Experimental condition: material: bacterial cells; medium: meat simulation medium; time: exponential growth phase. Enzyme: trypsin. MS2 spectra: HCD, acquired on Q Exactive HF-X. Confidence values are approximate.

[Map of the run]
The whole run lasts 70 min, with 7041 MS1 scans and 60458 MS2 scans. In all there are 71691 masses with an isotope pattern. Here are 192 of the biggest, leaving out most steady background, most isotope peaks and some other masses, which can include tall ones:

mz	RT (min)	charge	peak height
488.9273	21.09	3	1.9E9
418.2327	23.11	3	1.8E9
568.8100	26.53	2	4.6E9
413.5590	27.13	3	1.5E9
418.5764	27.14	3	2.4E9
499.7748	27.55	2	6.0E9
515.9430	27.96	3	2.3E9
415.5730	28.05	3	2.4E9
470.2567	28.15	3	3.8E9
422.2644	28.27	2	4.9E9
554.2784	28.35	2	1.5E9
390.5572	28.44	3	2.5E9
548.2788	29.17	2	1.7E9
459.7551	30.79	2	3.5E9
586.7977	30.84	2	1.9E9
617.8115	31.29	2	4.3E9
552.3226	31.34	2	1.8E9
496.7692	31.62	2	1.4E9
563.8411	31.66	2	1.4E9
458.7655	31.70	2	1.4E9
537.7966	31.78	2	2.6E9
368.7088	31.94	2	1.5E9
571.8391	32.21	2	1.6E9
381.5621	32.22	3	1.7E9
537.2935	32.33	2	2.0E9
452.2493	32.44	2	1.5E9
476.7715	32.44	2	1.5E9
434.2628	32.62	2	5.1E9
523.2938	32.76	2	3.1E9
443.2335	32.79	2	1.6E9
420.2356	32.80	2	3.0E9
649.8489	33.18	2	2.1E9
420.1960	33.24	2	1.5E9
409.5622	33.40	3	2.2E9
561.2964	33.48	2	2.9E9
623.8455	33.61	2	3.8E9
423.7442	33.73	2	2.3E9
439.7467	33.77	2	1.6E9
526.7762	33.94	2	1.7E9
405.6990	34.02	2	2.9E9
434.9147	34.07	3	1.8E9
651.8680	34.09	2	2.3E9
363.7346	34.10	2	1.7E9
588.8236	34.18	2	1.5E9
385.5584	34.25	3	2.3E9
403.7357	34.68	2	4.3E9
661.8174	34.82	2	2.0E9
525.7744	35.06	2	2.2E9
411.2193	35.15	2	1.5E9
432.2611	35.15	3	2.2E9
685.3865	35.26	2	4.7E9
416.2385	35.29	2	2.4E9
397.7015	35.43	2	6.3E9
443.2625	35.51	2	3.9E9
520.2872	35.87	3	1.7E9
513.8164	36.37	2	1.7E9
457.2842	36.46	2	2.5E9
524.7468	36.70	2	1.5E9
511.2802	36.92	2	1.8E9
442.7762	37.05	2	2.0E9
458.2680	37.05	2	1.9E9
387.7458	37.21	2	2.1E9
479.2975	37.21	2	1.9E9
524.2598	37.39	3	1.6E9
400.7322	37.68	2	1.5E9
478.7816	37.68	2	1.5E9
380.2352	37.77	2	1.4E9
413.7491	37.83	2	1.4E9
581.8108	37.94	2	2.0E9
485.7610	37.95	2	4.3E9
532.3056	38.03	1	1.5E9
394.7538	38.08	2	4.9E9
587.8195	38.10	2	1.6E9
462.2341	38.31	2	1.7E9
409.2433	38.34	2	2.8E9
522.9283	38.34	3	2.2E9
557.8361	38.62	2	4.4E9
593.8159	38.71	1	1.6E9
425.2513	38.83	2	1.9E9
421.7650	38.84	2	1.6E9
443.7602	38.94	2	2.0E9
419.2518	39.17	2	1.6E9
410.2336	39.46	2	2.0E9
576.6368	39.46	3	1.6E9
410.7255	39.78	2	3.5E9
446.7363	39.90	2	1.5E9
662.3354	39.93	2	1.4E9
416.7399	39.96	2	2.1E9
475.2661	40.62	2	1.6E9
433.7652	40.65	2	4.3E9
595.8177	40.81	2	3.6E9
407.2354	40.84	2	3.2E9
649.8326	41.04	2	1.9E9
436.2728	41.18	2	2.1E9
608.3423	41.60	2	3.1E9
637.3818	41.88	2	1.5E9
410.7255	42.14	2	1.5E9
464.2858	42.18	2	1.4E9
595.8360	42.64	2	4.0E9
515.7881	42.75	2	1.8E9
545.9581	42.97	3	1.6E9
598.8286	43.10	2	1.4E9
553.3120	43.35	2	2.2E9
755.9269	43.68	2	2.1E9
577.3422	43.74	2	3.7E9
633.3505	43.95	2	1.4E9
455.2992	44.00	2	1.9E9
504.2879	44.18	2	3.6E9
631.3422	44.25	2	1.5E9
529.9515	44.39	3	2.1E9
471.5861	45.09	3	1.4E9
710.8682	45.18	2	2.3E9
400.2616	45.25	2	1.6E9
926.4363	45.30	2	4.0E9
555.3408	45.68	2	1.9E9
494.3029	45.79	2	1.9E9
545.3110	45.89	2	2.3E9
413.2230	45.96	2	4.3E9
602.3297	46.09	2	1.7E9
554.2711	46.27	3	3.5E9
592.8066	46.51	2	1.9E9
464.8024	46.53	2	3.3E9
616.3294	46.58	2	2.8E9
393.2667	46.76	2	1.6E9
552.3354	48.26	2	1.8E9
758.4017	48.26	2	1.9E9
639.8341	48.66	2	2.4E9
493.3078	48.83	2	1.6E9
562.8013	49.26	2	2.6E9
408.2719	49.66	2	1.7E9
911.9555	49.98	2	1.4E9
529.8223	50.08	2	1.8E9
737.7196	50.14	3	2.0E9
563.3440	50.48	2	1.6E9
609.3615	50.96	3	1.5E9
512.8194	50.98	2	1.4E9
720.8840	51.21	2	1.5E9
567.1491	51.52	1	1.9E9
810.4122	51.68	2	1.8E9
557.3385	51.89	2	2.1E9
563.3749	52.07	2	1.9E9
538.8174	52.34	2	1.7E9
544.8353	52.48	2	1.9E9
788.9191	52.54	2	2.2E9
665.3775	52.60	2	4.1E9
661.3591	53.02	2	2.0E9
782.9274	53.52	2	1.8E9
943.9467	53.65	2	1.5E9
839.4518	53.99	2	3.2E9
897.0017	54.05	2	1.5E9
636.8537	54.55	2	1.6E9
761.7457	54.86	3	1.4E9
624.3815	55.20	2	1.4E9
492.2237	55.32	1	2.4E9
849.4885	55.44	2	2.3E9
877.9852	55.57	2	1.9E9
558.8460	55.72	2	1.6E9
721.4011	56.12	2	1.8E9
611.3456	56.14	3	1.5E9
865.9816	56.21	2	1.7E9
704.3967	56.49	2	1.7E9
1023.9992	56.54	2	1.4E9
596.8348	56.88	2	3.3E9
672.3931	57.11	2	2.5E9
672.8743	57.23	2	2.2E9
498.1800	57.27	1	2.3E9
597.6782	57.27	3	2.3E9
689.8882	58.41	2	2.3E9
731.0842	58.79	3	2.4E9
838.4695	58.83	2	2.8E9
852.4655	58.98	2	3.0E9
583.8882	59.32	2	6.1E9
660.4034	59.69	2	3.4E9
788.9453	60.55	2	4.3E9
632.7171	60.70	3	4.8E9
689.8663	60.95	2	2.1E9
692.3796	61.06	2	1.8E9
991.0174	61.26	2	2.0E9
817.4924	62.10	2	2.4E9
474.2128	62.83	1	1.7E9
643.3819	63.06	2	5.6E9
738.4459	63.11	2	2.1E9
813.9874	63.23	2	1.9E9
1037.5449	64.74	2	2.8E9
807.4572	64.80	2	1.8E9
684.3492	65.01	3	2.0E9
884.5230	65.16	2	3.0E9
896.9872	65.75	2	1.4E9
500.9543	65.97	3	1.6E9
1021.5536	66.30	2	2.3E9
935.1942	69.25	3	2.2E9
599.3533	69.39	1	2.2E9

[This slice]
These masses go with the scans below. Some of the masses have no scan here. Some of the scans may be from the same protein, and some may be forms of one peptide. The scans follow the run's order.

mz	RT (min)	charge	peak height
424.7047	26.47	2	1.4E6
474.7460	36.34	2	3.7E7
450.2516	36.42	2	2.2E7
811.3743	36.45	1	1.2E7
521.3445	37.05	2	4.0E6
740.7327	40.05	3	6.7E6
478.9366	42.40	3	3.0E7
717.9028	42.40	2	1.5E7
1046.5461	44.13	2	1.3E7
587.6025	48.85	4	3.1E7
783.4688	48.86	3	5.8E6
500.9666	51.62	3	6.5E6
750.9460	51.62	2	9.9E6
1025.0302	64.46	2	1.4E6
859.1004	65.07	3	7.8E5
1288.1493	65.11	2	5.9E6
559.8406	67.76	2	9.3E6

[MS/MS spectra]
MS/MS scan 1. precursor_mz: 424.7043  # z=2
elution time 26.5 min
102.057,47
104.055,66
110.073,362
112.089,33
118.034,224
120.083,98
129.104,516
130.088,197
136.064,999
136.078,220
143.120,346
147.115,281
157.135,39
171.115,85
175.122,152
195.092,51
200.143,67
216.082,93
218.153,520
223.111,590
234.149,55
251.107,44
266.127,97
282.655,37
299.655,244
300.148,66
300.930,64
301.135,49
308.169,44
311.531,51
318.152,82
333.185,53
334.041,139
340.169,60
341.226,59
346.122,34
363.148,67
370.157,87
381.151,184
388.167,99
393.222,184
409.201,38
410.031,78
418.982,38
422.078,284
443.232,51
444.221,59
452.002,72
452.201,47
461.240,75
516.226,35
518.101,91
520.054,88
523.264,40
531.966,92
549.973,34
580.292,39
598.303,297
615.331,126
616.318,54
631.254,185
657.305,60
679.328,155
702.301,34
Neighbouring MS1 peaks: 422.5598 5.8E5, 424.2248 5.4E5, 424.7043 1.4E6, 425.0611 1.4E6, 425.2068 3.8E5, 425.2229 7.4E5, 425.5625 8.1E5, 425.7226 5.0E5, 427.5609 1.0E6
Annotation:
y1 +K: 147.115
y2 +A: 218.153
y3 +D: 333.185
y4 +Q: 461.240
y5 +H: 598.303
y5^2: 299.655
b2 +SY: 251.107
b3 +H: 388.167
b4 +Q: 516.226
b5 +D: 631.254
b6 +A: 702.301
y1-18: 129.104
y1-17: 130.088
y2-18: 200.143
y4-18: 443.232
y5-18: 580.292
b3-18: 370.157
a2: 223.111
immonium H: 110.073
immonium Y: 136.078
Shortlist:
1) SYHQDAK 0.98

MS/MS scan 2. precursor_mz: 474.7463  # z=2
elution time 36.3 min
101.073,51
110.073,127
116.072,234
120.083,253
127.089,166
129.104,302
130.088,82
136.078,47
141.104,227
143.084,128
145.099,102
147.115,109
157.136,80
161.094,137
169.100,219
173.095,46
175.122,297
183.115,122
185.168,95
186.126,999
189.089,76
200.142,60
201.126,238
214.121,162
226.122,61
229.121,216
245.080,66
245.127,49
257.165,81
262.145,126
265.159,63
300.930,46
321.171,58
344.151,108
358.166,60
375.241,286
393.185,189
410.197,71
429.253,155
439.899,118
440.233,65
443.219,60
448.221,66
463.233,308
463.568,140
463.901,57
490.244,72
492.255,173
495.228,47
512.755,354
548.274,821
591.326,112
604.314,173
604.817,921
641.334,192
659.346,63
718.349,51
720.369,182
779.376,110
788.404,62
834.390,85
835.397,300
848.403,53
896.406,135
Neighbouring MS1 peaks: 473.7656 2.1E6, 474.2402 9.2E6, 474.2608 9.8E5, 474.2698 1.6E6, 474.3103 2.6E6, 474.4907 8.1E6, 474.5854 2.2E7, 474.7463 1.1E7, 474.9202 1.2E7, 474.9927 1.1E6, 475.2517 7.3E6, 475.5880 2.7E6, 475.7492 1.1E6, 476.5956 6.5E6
Annotation:
y1 +K: 147.115
y2 +D: 262.145
y3 +M: 393.185
y4 +V: 492.255
y5 +V: 591.326
y6 +E: 720.369
y7 +D: 835.397
b2 +LD: 229.121
b3 +E: 358.166
y1-18: 129.104
y1-17: 130.088
a2: 201.126
Shortlist:
1) LDEVVMDK 0.99

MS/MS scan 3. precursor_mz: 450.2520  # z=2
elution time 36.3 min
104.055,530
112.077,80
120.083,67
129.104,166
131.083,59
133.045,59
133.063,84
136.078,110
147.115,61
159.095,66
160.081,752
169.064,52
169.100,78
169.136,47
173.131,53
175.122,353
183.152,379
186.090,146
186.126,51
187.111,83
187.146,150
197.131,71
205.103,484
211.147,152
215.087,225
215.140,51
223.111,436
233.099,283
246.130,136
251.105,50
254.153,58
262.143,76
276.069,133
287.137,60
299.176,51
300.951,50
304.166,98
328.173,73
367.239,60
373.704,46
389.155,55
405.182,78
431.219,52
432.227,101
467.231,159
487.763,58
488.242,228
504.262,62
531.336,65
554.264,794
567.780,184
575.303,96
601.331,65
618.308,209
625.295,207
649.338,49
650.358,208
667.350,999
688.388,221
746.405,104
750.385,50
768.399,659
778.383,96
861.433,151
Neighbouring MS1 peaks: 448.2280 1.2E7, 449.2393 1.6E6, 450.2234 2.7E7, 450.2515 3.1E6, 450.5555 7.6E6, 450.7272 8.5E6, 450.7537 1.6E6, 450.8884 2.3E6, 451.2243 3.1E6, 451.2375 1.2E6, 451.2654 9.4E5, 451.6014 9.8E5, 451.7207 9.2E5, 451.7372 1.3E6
Annotation:
y1 +K: 147.115
y2 +D: 262.143
y4 +PE: 488.242
y5 +L: 601.331
b2 +AN: 186.090
b3 +L: 299.176
y1-18: 129.104
b2-17: 169.064
Shortlist:
1) ANLLPEDK 0.90

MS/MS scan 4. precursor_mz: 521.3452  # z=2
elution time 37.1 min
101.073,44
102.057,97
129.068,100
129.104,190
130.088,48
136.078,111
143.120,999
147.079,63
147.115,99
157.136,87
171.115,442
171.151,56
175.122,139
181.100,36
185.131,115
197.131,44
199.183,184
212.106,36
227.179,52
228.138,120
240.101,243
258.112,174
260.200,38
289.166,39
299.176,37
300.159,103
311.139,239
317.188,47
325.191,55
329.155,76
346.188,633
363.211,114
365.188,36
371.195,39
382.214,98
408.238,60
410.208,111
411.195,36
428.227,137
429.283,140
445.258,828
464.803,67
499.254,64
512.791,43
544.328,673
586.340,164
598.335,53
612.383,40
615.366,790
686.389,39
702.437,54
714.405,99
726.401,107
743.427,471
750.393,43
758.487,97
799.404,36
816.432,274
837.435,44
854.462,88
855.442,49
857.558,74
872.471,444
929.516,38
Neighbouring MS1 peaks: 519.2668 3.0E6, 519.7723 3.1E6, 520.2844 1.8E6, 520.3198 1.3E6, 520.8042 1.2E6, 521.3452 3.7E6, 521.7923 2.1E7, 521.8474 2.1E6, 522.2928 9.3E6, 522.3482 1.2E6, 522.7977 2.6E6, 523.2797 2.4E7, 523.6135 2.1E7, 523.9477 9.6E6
Annotation:
y1 +K: 147.115
y7: 758.487
y8 +V: 857.558
y8^2: 429.283
y9^2 +A: 464.803
b2 +LA: 185.131
y1-18: 129.104
y1-17: 130.088
a2: 157.136
Shortlist:
1) LAVGDKVIVK 0.90

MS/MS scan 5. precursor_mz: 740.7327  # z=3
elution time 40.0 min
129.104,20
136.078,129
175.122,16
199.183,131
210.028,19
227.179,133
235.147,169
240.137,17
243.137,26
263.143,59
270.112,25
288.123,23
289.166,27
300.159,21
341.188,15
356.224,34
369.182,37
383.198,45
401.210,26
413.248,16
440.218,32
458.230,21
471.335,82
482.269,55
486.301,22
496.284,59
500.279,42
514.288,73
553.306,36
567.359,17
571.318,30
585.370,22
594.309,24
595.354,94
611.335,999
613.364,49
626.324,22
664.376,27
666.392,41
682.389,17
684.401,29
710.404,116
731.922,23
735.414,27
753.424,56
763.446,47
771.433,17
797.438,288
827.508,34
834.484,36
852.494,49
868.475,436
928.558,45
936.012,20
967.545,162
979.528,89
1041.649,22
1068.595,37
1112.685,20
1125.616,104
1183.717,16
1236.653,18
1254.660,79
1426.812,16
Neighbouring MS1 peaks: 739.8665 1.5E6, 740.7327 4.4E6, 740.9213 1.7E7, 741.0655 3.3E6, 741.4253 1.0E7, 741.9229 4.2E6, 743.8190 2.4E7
Annotation:
y4: 471.335
y8: 827.508
y9 +T: 928.558
y10 +I: 1041.649
y11 +A: 1112.685
y12 +A: 1183.717
y14 +NE: 1426.812
y15^2 +V: 763.446
y19^2: 936.012
y20^2 +S: 979.528
b2 +VY: 263.143
y1-18: 129.104
a2: 235.147
immonium Y: 136.078
Shortlist:
1) VYSGSSNVNEAAITGEAVPVKK 0.90
Probable co-eluting peptide: ILEGTVASVPPQGGR (2+), giving y1 175.122, b2 227.179, y3 289.166, b3 356.224, b4 413.248, y6 611.335, b6 613.364, b7 684.401, y7 710.404, b8 771.433, y8 797.438, y9 868.475, y10 967.545, y11 1068.595, y12 1125.616, y13 1254.660

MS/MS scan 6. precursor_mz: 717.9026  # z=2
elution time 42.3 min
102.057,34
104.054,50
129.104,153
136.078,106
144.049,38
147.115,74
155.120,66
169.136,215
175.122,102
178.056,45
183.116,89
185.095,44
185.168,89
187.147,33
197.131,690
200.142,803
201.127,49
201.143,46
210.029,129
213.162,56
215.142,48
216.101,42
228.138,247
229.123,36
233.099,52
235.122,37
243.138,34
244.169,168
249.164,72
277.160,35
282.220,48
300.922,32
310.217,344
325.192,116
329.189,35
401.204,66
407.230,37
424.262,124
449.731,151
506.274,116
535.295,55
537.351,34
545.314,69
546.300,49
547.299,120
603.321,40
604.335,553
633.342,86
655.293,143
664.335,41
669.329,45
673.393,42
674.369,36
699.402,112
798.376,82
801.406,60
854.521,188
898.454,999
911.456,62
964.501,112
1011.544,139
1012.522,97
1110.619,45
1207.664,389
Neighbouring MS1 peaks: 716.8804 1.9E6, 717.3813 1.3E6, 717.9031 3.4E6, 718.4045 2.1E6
Annotation:
y1 +K: 147.115
y2 +P: 244.169
y4 +YQ: 535.295
y5 +E: 664.335
y6 +H: 801.406
y6^2: 401.204
y7 +P: 898.454
y7^2: 449.731
y8 +I: 1011.544
y8^2: 506.274
y9 +V: 1110.619
y10 +P: 1207.664
y10^2: 604.335
b2 +NL: 228.138
b3 +P: 325.192
b4 +V: 424.262
b5 +I: 537.351
y1-18: 129.104
y9-17^2: 547.299
a2: 200.142
internal-PV-28: 169.136
internal-VI-28: 185.168
internal-PV: 197.131
internal-VI: 213.162
internal-PH: 235.122
internal-LPV: 310.217
internal-PHEYQ: 655.293
immonium E: 102.057
immonium Y: 136.078
a2+i: 201.143
Shortlist:
1) NLPVIPHEYQPK 0.99

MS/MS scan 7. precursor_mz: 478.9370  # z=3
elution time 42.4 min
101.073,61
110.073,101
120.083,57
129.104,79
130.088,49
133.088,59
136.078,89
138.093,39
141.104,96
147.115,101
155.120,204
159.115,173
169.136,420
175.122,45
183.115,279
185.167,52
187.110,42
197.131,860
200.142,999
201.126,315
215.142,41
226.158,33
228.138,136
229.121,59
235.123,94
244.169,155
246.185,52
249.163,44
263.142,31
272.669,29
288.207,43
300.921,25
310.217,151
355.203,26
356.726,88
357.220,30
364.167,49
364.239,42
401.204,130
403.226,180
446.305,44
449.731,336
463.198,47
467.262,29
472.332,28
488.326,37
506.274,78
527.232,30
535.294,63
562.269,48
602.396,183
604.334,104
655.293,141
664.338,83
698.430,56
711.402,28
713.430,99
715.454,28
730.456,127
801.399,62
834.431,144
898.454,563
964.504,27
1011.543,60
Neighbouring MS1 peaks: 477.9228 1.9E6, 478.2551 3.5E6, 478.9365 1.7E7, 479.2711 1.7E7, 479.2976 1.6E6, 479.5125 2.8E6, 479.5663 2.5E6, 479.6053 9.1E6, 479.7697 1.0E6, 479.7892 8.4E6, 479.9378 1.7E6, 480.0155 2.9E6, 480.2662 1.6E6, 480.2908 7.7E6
Same neutral mass as scan 6, in a different charge state and at about the same time. Recurring here: that scan's y5, y6, y6^2, y7, y7^2, y8, y8^2 and y10^2.
Annotation:
y1 +K: 147.115
y2 +P: 244.169
y4 +YQ: 535.294
y5 +E: 664.338
y6 +H: 801.399
y6^2: 401.204
y7 +P: 898.454
y7^2: 449.731
y8 +I: 1011.543
y8^2: 506.274
y10^2 +PV: 604.334
y10^3: 403.226
b2 +NL: 228.138
y1-18: 129.104
y1-17: 130.088
y2-18: 226.158
y3-17: 355.203
a2: 200.142
internal-LPV: 310.217
internal-PHE: 364.167
internal-PHEY: 527.232
internal-PHEYQ: 655.293
immonium Q: 101.073
immonium H: 110.073
immonium Y: 136.078
Shortlist:
1) NLPVIPHEYQPK 0.99

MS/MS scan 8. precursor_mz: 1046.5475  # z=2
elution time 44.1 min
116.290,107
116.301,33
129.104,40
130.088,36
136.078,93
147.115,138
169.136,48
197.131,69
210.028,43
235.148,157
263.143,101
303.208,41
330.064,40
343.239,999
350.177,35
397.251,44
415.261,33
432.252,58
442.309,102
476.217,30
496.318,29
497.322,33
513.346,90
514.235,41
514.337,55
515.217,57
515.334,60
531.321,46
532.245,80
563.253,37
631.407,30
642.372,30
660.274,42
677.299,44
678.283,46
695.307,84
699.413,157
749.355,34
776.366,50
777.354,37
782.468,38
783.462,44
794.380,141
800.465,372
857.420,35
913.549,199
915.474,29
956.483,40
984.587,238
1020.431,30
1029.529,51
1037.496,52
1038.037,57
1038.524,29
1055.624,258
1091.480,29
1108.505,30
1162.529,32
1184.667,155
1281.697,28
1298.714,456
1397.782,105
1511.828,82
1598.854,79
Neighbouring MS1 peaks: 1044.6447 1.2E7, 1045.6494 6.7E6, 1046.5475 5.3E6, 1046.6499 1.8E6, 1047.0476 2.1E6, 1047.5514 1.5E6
Relative to scan 5, the neutral mass is about 128.10 Da lighter. Shared peaks include that scan's b2. Moved by the same mass: that scan's y4 to 343.239 (y3 here), y8 to 699.413 (y7 here), y9 to 800.465 (y8 here), y10 to 913.549 (y9 here), y11 to 984.587 (y10 here).
Annotation:
y1 +K: 147.115
y3 +PV: 343.239
y4 +V: 442.309
y5 +A: 513.346
y7 +GE: 699.413
y8 +T: 800.465
y9 +I: 913.549
y10 +A: 984.587
y11 +A: 1055.624
y12 +E: 1184.667
y13 +N: 1298.714
y14 +V: 1397.782
y15 +N: 1511.828
y16 +S: 1598.854
y19^2 +SGS: 915.474
b2 +VY: 263.143
b3 +S: 350.177
b7: 695.307
b8 +V: 794.380
b11 +NEA: 1108.505
y1-18: 129.104
y1-17: 130.088
y5-17: 496.318
y13-17: 1281.697
b5-18: 476.217
b6-18: 563.253
b7-18: 677.299
b7-17: 678.283
b8-18: 776.366
b8-17: 777.354
b11-17: 1091.480
a2: 235.148
precursor-17^2: 1038.037
internal-VP-28: 169.136
internal-VP: 197.131
immonium Y: 136.078
Shortlist:
1) VYSGSSNVNEAAITGEAVPVK 0.99

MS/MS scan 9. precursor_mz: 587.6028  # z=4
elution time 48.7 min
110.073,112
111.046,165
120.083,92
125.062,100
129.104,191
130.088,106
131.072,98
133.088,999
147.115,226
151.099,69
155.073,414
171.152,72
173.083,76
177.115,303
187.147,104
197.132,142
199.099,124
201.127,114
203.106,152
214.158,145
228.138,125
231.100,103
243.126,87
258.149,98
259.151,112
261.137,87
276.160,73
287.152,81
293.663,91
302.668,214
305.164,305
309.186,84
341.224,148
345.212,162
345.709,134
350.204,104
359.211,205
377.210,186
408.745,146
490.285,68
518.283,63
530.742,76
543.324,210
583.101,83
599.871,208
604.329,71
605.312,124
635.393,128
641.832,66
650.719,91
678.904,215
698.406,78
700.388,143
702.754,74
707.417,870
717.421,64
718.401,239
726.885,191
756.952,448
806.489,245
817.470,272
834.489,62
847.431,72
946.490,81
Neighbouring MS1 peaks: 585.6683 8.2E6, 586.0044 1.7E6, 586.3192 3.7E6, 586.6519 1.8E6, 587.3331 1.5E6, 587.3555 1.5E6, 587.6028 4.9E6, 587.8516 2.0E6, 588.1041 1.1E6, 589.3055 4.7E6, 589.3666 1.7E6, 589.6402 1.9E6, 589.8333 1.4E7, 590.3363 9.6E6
Annotation:
y1 +K: 147.115
y2 +E: 276.160
y3 +T: 377.210
y9^2: 543.324
y10^2 +I: 599.871
y11^2 +A: 635.393
y12^2 +S: 678.904
y13^2 +G: 707.417
y14^2 +V: 756.952
y15^2 +V: 806.489
b8: 834.489
y1-18: 129.104
y1-17: 130.088
y2-18: 258.149
y13-18^2: 698.406
b5-17: 518.283
b5-18^2: 259.151
b6-18: 604.329
b6-17: 605.312
b6-18^2: 302.668
b7-18: 717.421
b7-17: 718.401
b7-18^2: 359.211
b8-17: 817.470
b8-18^2: 408.745
a2: 214.158
precursor-17^4: 583.101
internal-SI: 201.127
internal-TE-28: 203.106
internal-TE: 231.100
immonium H: 110.073
Shortlist:
1) QLGVHSIVVGSAITRPQLITEK picked at isotope +1 0.90

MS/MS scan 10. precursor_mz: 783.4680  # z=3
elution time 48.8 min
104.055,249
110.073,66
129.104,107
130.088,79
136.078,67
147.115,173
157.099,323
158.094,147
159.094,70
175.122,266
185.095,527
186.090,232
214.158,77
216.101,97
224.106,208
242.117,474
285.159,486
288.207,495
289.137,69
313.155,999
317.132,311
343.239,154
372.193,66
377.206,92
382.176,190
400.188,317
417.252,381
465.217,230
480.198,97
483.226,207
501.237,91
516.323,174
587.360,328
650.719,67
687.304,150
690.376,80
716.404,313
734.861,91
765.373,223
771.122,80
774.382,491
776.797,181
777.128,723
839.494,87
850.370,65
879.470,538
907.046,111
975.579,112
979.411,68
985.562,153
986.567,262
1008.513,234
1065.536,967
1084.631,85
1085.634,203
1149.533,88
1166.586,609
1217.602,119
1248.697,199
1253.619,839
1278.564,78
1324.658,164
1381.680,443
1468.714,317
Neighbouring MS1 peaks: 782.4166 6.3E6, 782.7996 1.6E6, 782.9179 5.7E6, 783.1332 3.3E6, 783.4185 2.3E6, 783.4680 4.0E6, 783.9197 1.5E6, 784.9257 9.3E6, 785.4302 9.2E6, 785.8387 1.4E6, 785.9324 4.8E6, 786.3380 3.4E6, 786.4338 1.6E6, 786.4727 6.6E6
Annotation: none made
Shortlist: no peptide assigned

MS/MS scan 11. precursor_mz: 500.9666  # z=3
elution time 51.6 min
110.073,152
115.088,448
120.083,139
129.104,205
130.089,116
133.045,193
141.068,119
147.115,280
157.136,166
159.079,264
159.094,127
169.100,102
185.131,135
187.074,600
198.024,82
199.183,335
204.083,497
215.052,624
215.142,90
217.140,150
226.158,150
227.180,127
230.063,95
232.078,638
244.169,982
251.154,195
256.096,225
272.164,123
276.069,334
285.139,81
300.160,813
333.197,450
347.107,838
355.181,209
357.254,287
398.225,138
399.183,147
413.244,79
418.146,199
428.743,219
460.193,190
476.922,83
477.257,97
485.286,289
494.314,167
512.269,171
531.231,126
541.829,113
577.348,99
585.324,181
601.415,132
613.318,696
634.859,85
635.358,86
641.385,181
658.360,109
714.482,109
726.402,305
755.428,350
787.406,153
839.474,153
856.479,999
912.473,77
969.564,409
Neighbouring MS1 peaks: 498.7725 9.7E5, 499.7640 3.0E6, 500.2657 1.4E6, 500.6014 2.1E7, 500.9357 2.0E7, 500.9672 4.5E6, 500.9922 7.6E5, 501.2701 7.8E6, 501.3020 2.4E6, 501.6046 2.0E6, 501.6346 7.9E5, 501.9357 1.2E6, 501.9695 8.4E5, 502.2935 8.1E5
Annotation:
y1 +K: 147.115
y6: 714.482
b6: 658.360
b7 +E: 787.406
y1-17: 130.089
Shortlist:
1) RIETTGELVELIK 0.85
2) anything else 0.15

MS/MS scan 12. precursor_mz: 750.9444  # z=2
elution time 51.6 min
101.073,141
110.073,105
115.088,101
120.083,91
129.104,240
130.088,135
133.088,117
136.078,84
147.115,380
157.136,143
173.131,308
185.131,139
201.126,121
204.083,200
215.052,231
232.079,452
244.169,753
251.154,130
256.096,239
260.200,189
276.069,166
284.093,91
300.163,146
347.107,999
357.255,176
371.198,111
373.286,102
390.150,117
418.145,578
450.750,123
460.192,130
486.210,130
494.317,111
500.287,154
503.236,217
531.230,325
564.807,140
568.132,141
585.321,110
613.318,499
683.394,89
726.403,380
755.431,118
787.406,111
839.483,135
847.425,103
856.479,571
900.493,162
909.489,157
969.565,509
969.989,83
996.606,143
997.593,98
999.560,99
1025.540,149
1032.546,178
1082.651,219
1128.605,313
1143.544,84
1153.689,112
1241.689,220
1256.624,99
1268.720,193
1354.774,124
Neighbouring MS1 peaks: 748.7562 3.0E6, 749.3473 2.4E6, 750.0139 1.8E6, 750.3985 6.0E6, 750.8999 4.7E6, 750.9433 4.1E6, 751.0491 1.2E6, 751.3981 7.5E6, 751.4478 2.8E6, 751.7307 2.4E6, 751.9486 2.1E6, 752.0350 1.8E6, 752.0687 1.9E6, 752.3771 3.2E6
Annotation:
y1 +K: 147.115
y2 +I: 260.200
y3 +L: 373.286
b4: 500.287
b7 +TGE: 787.406
b8 +L: 900.493
b8^2: 450.750
b9 +V: 999.560
b10 +E: 1128.605
b10^2: 564.807
b11 +L: 1241.689
b12 +I: 1354.774
y1-18: 129.104
y1-17: 130.088
Shortlist:
1) RIETTGELVELIK 0.99
Probable co-eluting peptide: AC(cam)DALITNFHLPK (2+), giving b2 232.079, y2 244.169, b3 347.107, y3 357.255, b4 418.145, y4 494.317, b5 531.230, y6 755.431, y7 856.479, y8 969.565, y9 1082.651, b10 1143.544, y10 1153.689, b11 1256.624, y11 1268.720

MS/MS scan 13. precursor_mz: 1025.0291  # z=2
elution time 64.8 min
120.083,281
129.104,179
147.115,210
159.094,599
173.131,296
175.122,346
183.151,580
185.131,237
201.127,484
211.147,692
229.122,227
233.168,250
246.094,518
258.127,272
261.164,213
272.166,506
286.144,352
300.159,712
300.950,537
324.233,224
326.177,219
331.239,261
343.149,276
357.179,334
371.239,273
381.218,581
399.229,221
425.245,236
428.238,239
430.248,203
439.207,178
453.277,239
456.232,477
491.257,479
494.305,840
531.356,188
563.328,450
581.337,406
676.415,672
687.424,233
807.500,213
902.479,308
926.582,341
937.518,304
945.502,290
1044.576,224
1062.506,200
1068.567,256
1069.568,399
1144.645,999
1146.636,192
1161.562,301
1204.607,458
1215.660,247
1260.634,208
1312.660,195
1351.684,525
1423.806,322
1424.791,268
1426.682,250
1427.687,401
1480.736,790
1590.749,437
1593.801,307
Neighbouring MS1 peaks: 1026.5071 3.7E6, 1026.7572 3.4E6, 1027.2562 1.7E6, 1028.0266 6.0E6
Annotation:
y1 +K: 147.115
y5: 491.257
y9: 945.502
y10 +V: 1044.576
y11 +C(cam): 1204.607
y12 +F: 1351.684
y13 +E: 1480.736
y14 +I: 1593.801
y16^2 +PL: 902.479
b2 +MN: 246.094
b3 +P: 343.149
b4 +L: 456.232
y1-18: 129.104
b4-17: 439.207
b12-18: 1427.687
a4: 428.238
internal-PLI: 324.233
internal-PLIE: 453.277
immonium F: 120.083
Shortlist:
1) MNPLIEFC(cam)VNNLLSGAEK 0.99

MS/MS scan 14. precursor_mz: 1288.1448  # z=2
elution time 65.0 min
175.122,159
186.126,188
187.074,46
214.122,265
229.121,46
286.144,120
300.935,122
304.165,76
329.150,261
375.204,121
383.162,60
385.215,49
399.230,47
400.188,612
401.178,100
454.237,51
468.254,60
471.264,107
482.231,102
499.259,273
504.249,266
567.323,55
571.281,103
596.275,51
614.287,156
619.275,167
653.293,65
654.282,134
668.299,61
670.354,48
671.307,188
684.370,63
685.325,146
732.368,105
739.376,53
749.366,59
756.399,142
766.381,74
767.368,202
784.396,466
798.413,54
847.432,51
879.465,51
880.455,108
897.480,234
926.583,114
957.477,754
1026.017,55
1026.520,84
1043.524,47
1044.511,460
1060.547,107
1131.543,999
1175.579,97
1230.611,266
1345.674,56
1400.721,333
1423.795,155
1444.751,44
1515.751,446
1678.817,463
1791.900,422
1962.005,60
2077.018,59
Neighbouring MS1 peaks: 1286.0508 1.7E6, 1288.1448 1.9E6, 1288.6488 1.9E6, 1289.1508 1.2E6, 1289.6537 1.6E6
Annotation:
y1 +R: 175.122
y2 +E: 304.165
y3 +A: 375.204
y4 +E: 504.249
y5 +D: 619.275
y6 +L: 732.368
y8 +PQ: 957.477
y9 +S: 1044.511
y10 +S: 1131.543
y11 +V: 1230.611
y13 +LG: 1400.721
y14 +D: 1515.751
y15 +Y: 1678.817
y16 +L: 1791.900
y18 +GI: 1962.005
b2 +NV: 214.122
b3 +D: 329.150
b4 +A: 400.188
b5 +V: 499.259
b6 +D: 614.287
b7 +G: 671.307
b8 +I: 784.396
b9 +L: 897.480
b10 +Y: 1060.547
b11 +D: 1175.579
b13 +LG: 1345.674
b14 +V: 1444.751
y14-18^2: 749.366
b4-17: 383.162
b5-17: 482.231
b6-18: 596.275
b7-18: 653.293
b7-17: 654.282
b8-18: 766.381
b8-17: 767.368
b9-18: 879.465
b9-17: 880.455
b10-17: 1043.524
a2: 186.126
a5: 471.264
a8: 756.399
internal-DA: 187.074
internal-DL: 229.121
internal-VDA: 286.144
internal-VDAV: 385.215
internal-DGIL: 399.230
internal-PQLD: 454.237
Shortlist:
1) NVDAVDGILYDLGVSSPQLDEAER 0.99

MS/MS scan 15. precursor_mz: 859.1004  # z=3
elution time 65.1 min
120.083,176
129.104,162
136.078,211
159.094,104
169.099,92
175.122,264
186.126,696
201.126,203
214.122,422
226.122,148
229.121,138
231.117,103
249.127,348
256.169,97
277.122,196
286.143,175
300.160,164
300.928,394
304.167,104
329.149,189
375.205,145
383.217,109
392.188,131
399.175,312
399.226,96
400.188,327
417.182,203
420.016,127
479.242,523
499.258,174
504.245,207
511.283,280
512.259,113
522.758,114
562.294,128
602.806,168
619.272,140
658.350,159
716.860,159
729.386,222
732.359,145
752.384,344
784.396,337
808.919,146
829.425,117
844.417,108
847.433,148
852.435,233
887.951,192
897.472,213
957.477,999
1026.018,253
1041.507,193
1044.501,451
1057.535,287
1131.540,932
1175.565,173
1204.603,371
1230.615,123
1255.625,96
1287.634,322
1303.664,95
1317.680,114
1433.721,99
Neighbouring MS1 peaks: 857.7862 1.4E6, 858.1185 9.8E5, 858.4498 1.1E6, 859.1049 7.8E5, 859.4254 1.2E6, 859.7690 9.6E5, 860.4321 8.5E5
Same neutral mass as scan 14, at another charge and at about the same time. The peaks in common include scan 14's y3, y4, y5, y6, y8, y9, y10 and y11.
Annotation:
y1 +R: 175.122
y2 +E: 304.167
y3 +A: 375.205
y4 +E: 504.245
y5 +D: 619.272
y6 +L: 732.359
y8 +PQ: 957.477
y8^2: 479.242
y9 +S: 1044.501
y9^2: 522.758
y10 +S: 1131.540
y11 +V: 1230.615
y12 +G: 1287.634
b2 +NV: 214.122
b3 +D: 329.149
b4 +A: 400.188
b5 +V: 499.258
b8 +DGI: 784.396
b9 +L: 897.472
b11 +YD: 1175.565
y16-17^2: 887.951
a2: 186.126
internal-DL-28: 201.126
internal-PQ: 226.122
internal-DL: 229.121
internal-VDA: 286.143
internal-LYD: 392.188
internal-DGIL: 399.226
immonium Y: 136.078
Shortlist:
1) NVDAVDGILYDLGVSSPQLDEAER 0.99

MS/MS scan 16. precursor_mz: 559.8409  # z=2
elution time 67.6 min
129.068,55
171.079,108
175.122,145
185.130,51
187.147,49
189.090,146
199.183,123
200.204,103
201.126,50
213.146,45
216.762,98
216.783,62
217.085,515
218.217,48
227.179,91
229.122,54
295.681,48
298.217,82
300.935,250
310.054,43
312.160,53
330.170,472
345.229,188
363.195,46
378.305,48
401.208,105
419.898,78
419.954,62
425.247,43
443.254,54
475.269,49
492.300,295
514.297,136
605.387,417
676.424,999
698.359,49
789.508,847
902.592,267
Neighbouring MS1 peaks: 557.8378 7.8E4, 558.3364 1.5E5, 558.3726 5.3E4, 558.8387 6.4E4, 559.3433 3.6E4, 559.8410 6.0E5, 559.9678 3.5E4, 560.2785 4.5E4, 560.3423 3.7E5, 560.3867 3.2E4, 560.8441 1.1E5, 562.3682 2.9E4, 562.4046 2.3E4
Annotation:
y1 +R: 175.122
y3 +GI: 345.229
y4 +F: 492.300
y5 +I: 605.387
y6 +A: 676.424
y7 +L: 789.508
y8 +I: 902.592
b2 +TD: 217.085
b3 +I: 330.170
b4 +L: 443.254
b5 +A: 514.297
y4-17: 475.269
b3-18: 312.160
b4-18: 425.247
a2: 189.090
internal-LA: 185.130
internal-IL-28: 199.183
internal-DI-28: 201.126
internal-IL: 227.179
internal-DI: 229.122
internal-ILA: 298.217
Shortlist:
1) TDILAIFGIR 0.99

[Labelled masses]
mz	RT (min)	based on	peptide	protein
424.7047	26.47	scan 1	SYHQDAK	rsmH
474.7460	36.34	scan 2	LDEVVMDK	Probable cadmium-transporting ATPase (A0A1D2KXA6)
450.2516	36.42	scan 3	ANLLPEDK	Probable cadmium-transporting ATPase (A0A1D2KXA6)
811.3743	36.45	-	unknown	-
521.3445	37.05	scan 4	LAVGDKVIVK	Probable cadmium-transporting ATPase (A0A1D2KXA6)
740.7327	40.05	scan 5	VYSGSSNVNEAAITGEAVPVKK	Probable cadmium-transporting ATPase (A0A1D2KXA6)
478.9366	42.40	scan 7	NLPVIPHEYQPK	rsmH
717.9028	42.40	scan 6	NLPVIPHEYQPK	rsmH
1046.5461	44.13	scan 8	VYSGSSNVNEAAITGEAVPVK	Probable cadmium-transporting ATPase (A0A1D2KXA6)
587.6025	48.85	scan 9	QLGVHSIVVGSAITRPQLITEK picked at isotope +1	nanE
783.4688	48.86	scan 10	unknown	-
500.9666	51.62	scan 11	RIETTGELVELIK	rsmH
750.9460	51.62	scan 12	RIETTGELVELIK	rsmH
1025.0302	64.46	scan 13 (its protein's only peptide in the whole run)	MNPLIEFC(cam)VNNLLSGAEK	Uncharacterized protein (A0A2X0Q8M0) (rests on one peptide)
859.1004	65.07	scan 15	NVDAVDGILYDLGVSSPQLDEAER	rsmH
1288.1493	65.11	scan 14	NVDAVDGILYDLGVSSPQLDEAER	rsmH
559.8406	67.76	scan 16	TDILAIFGIR	Probable cadmium-transporting ATPase (A0A1D2KXA6)

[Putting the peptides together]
- Scans 1, 6, 7, 11, 12, 14 and 15: 4 peptides of Ribosomal RNA small subunit methyltransferase H (rsmH, A0A1D2KU25). These scans cover residues 90-113, 116-122, 175-187 and 266-277 of its 311 residues.
- Scans 2, 3, 4, 5, 8 and 16: 6 peptides of Probable cadmium-transporting ATPase (CNY62_07140, A0A1D2KXA6). These scans cover residues 216-225, 236-257, 390-397, 514-523 and 570-577 of its 713 residues.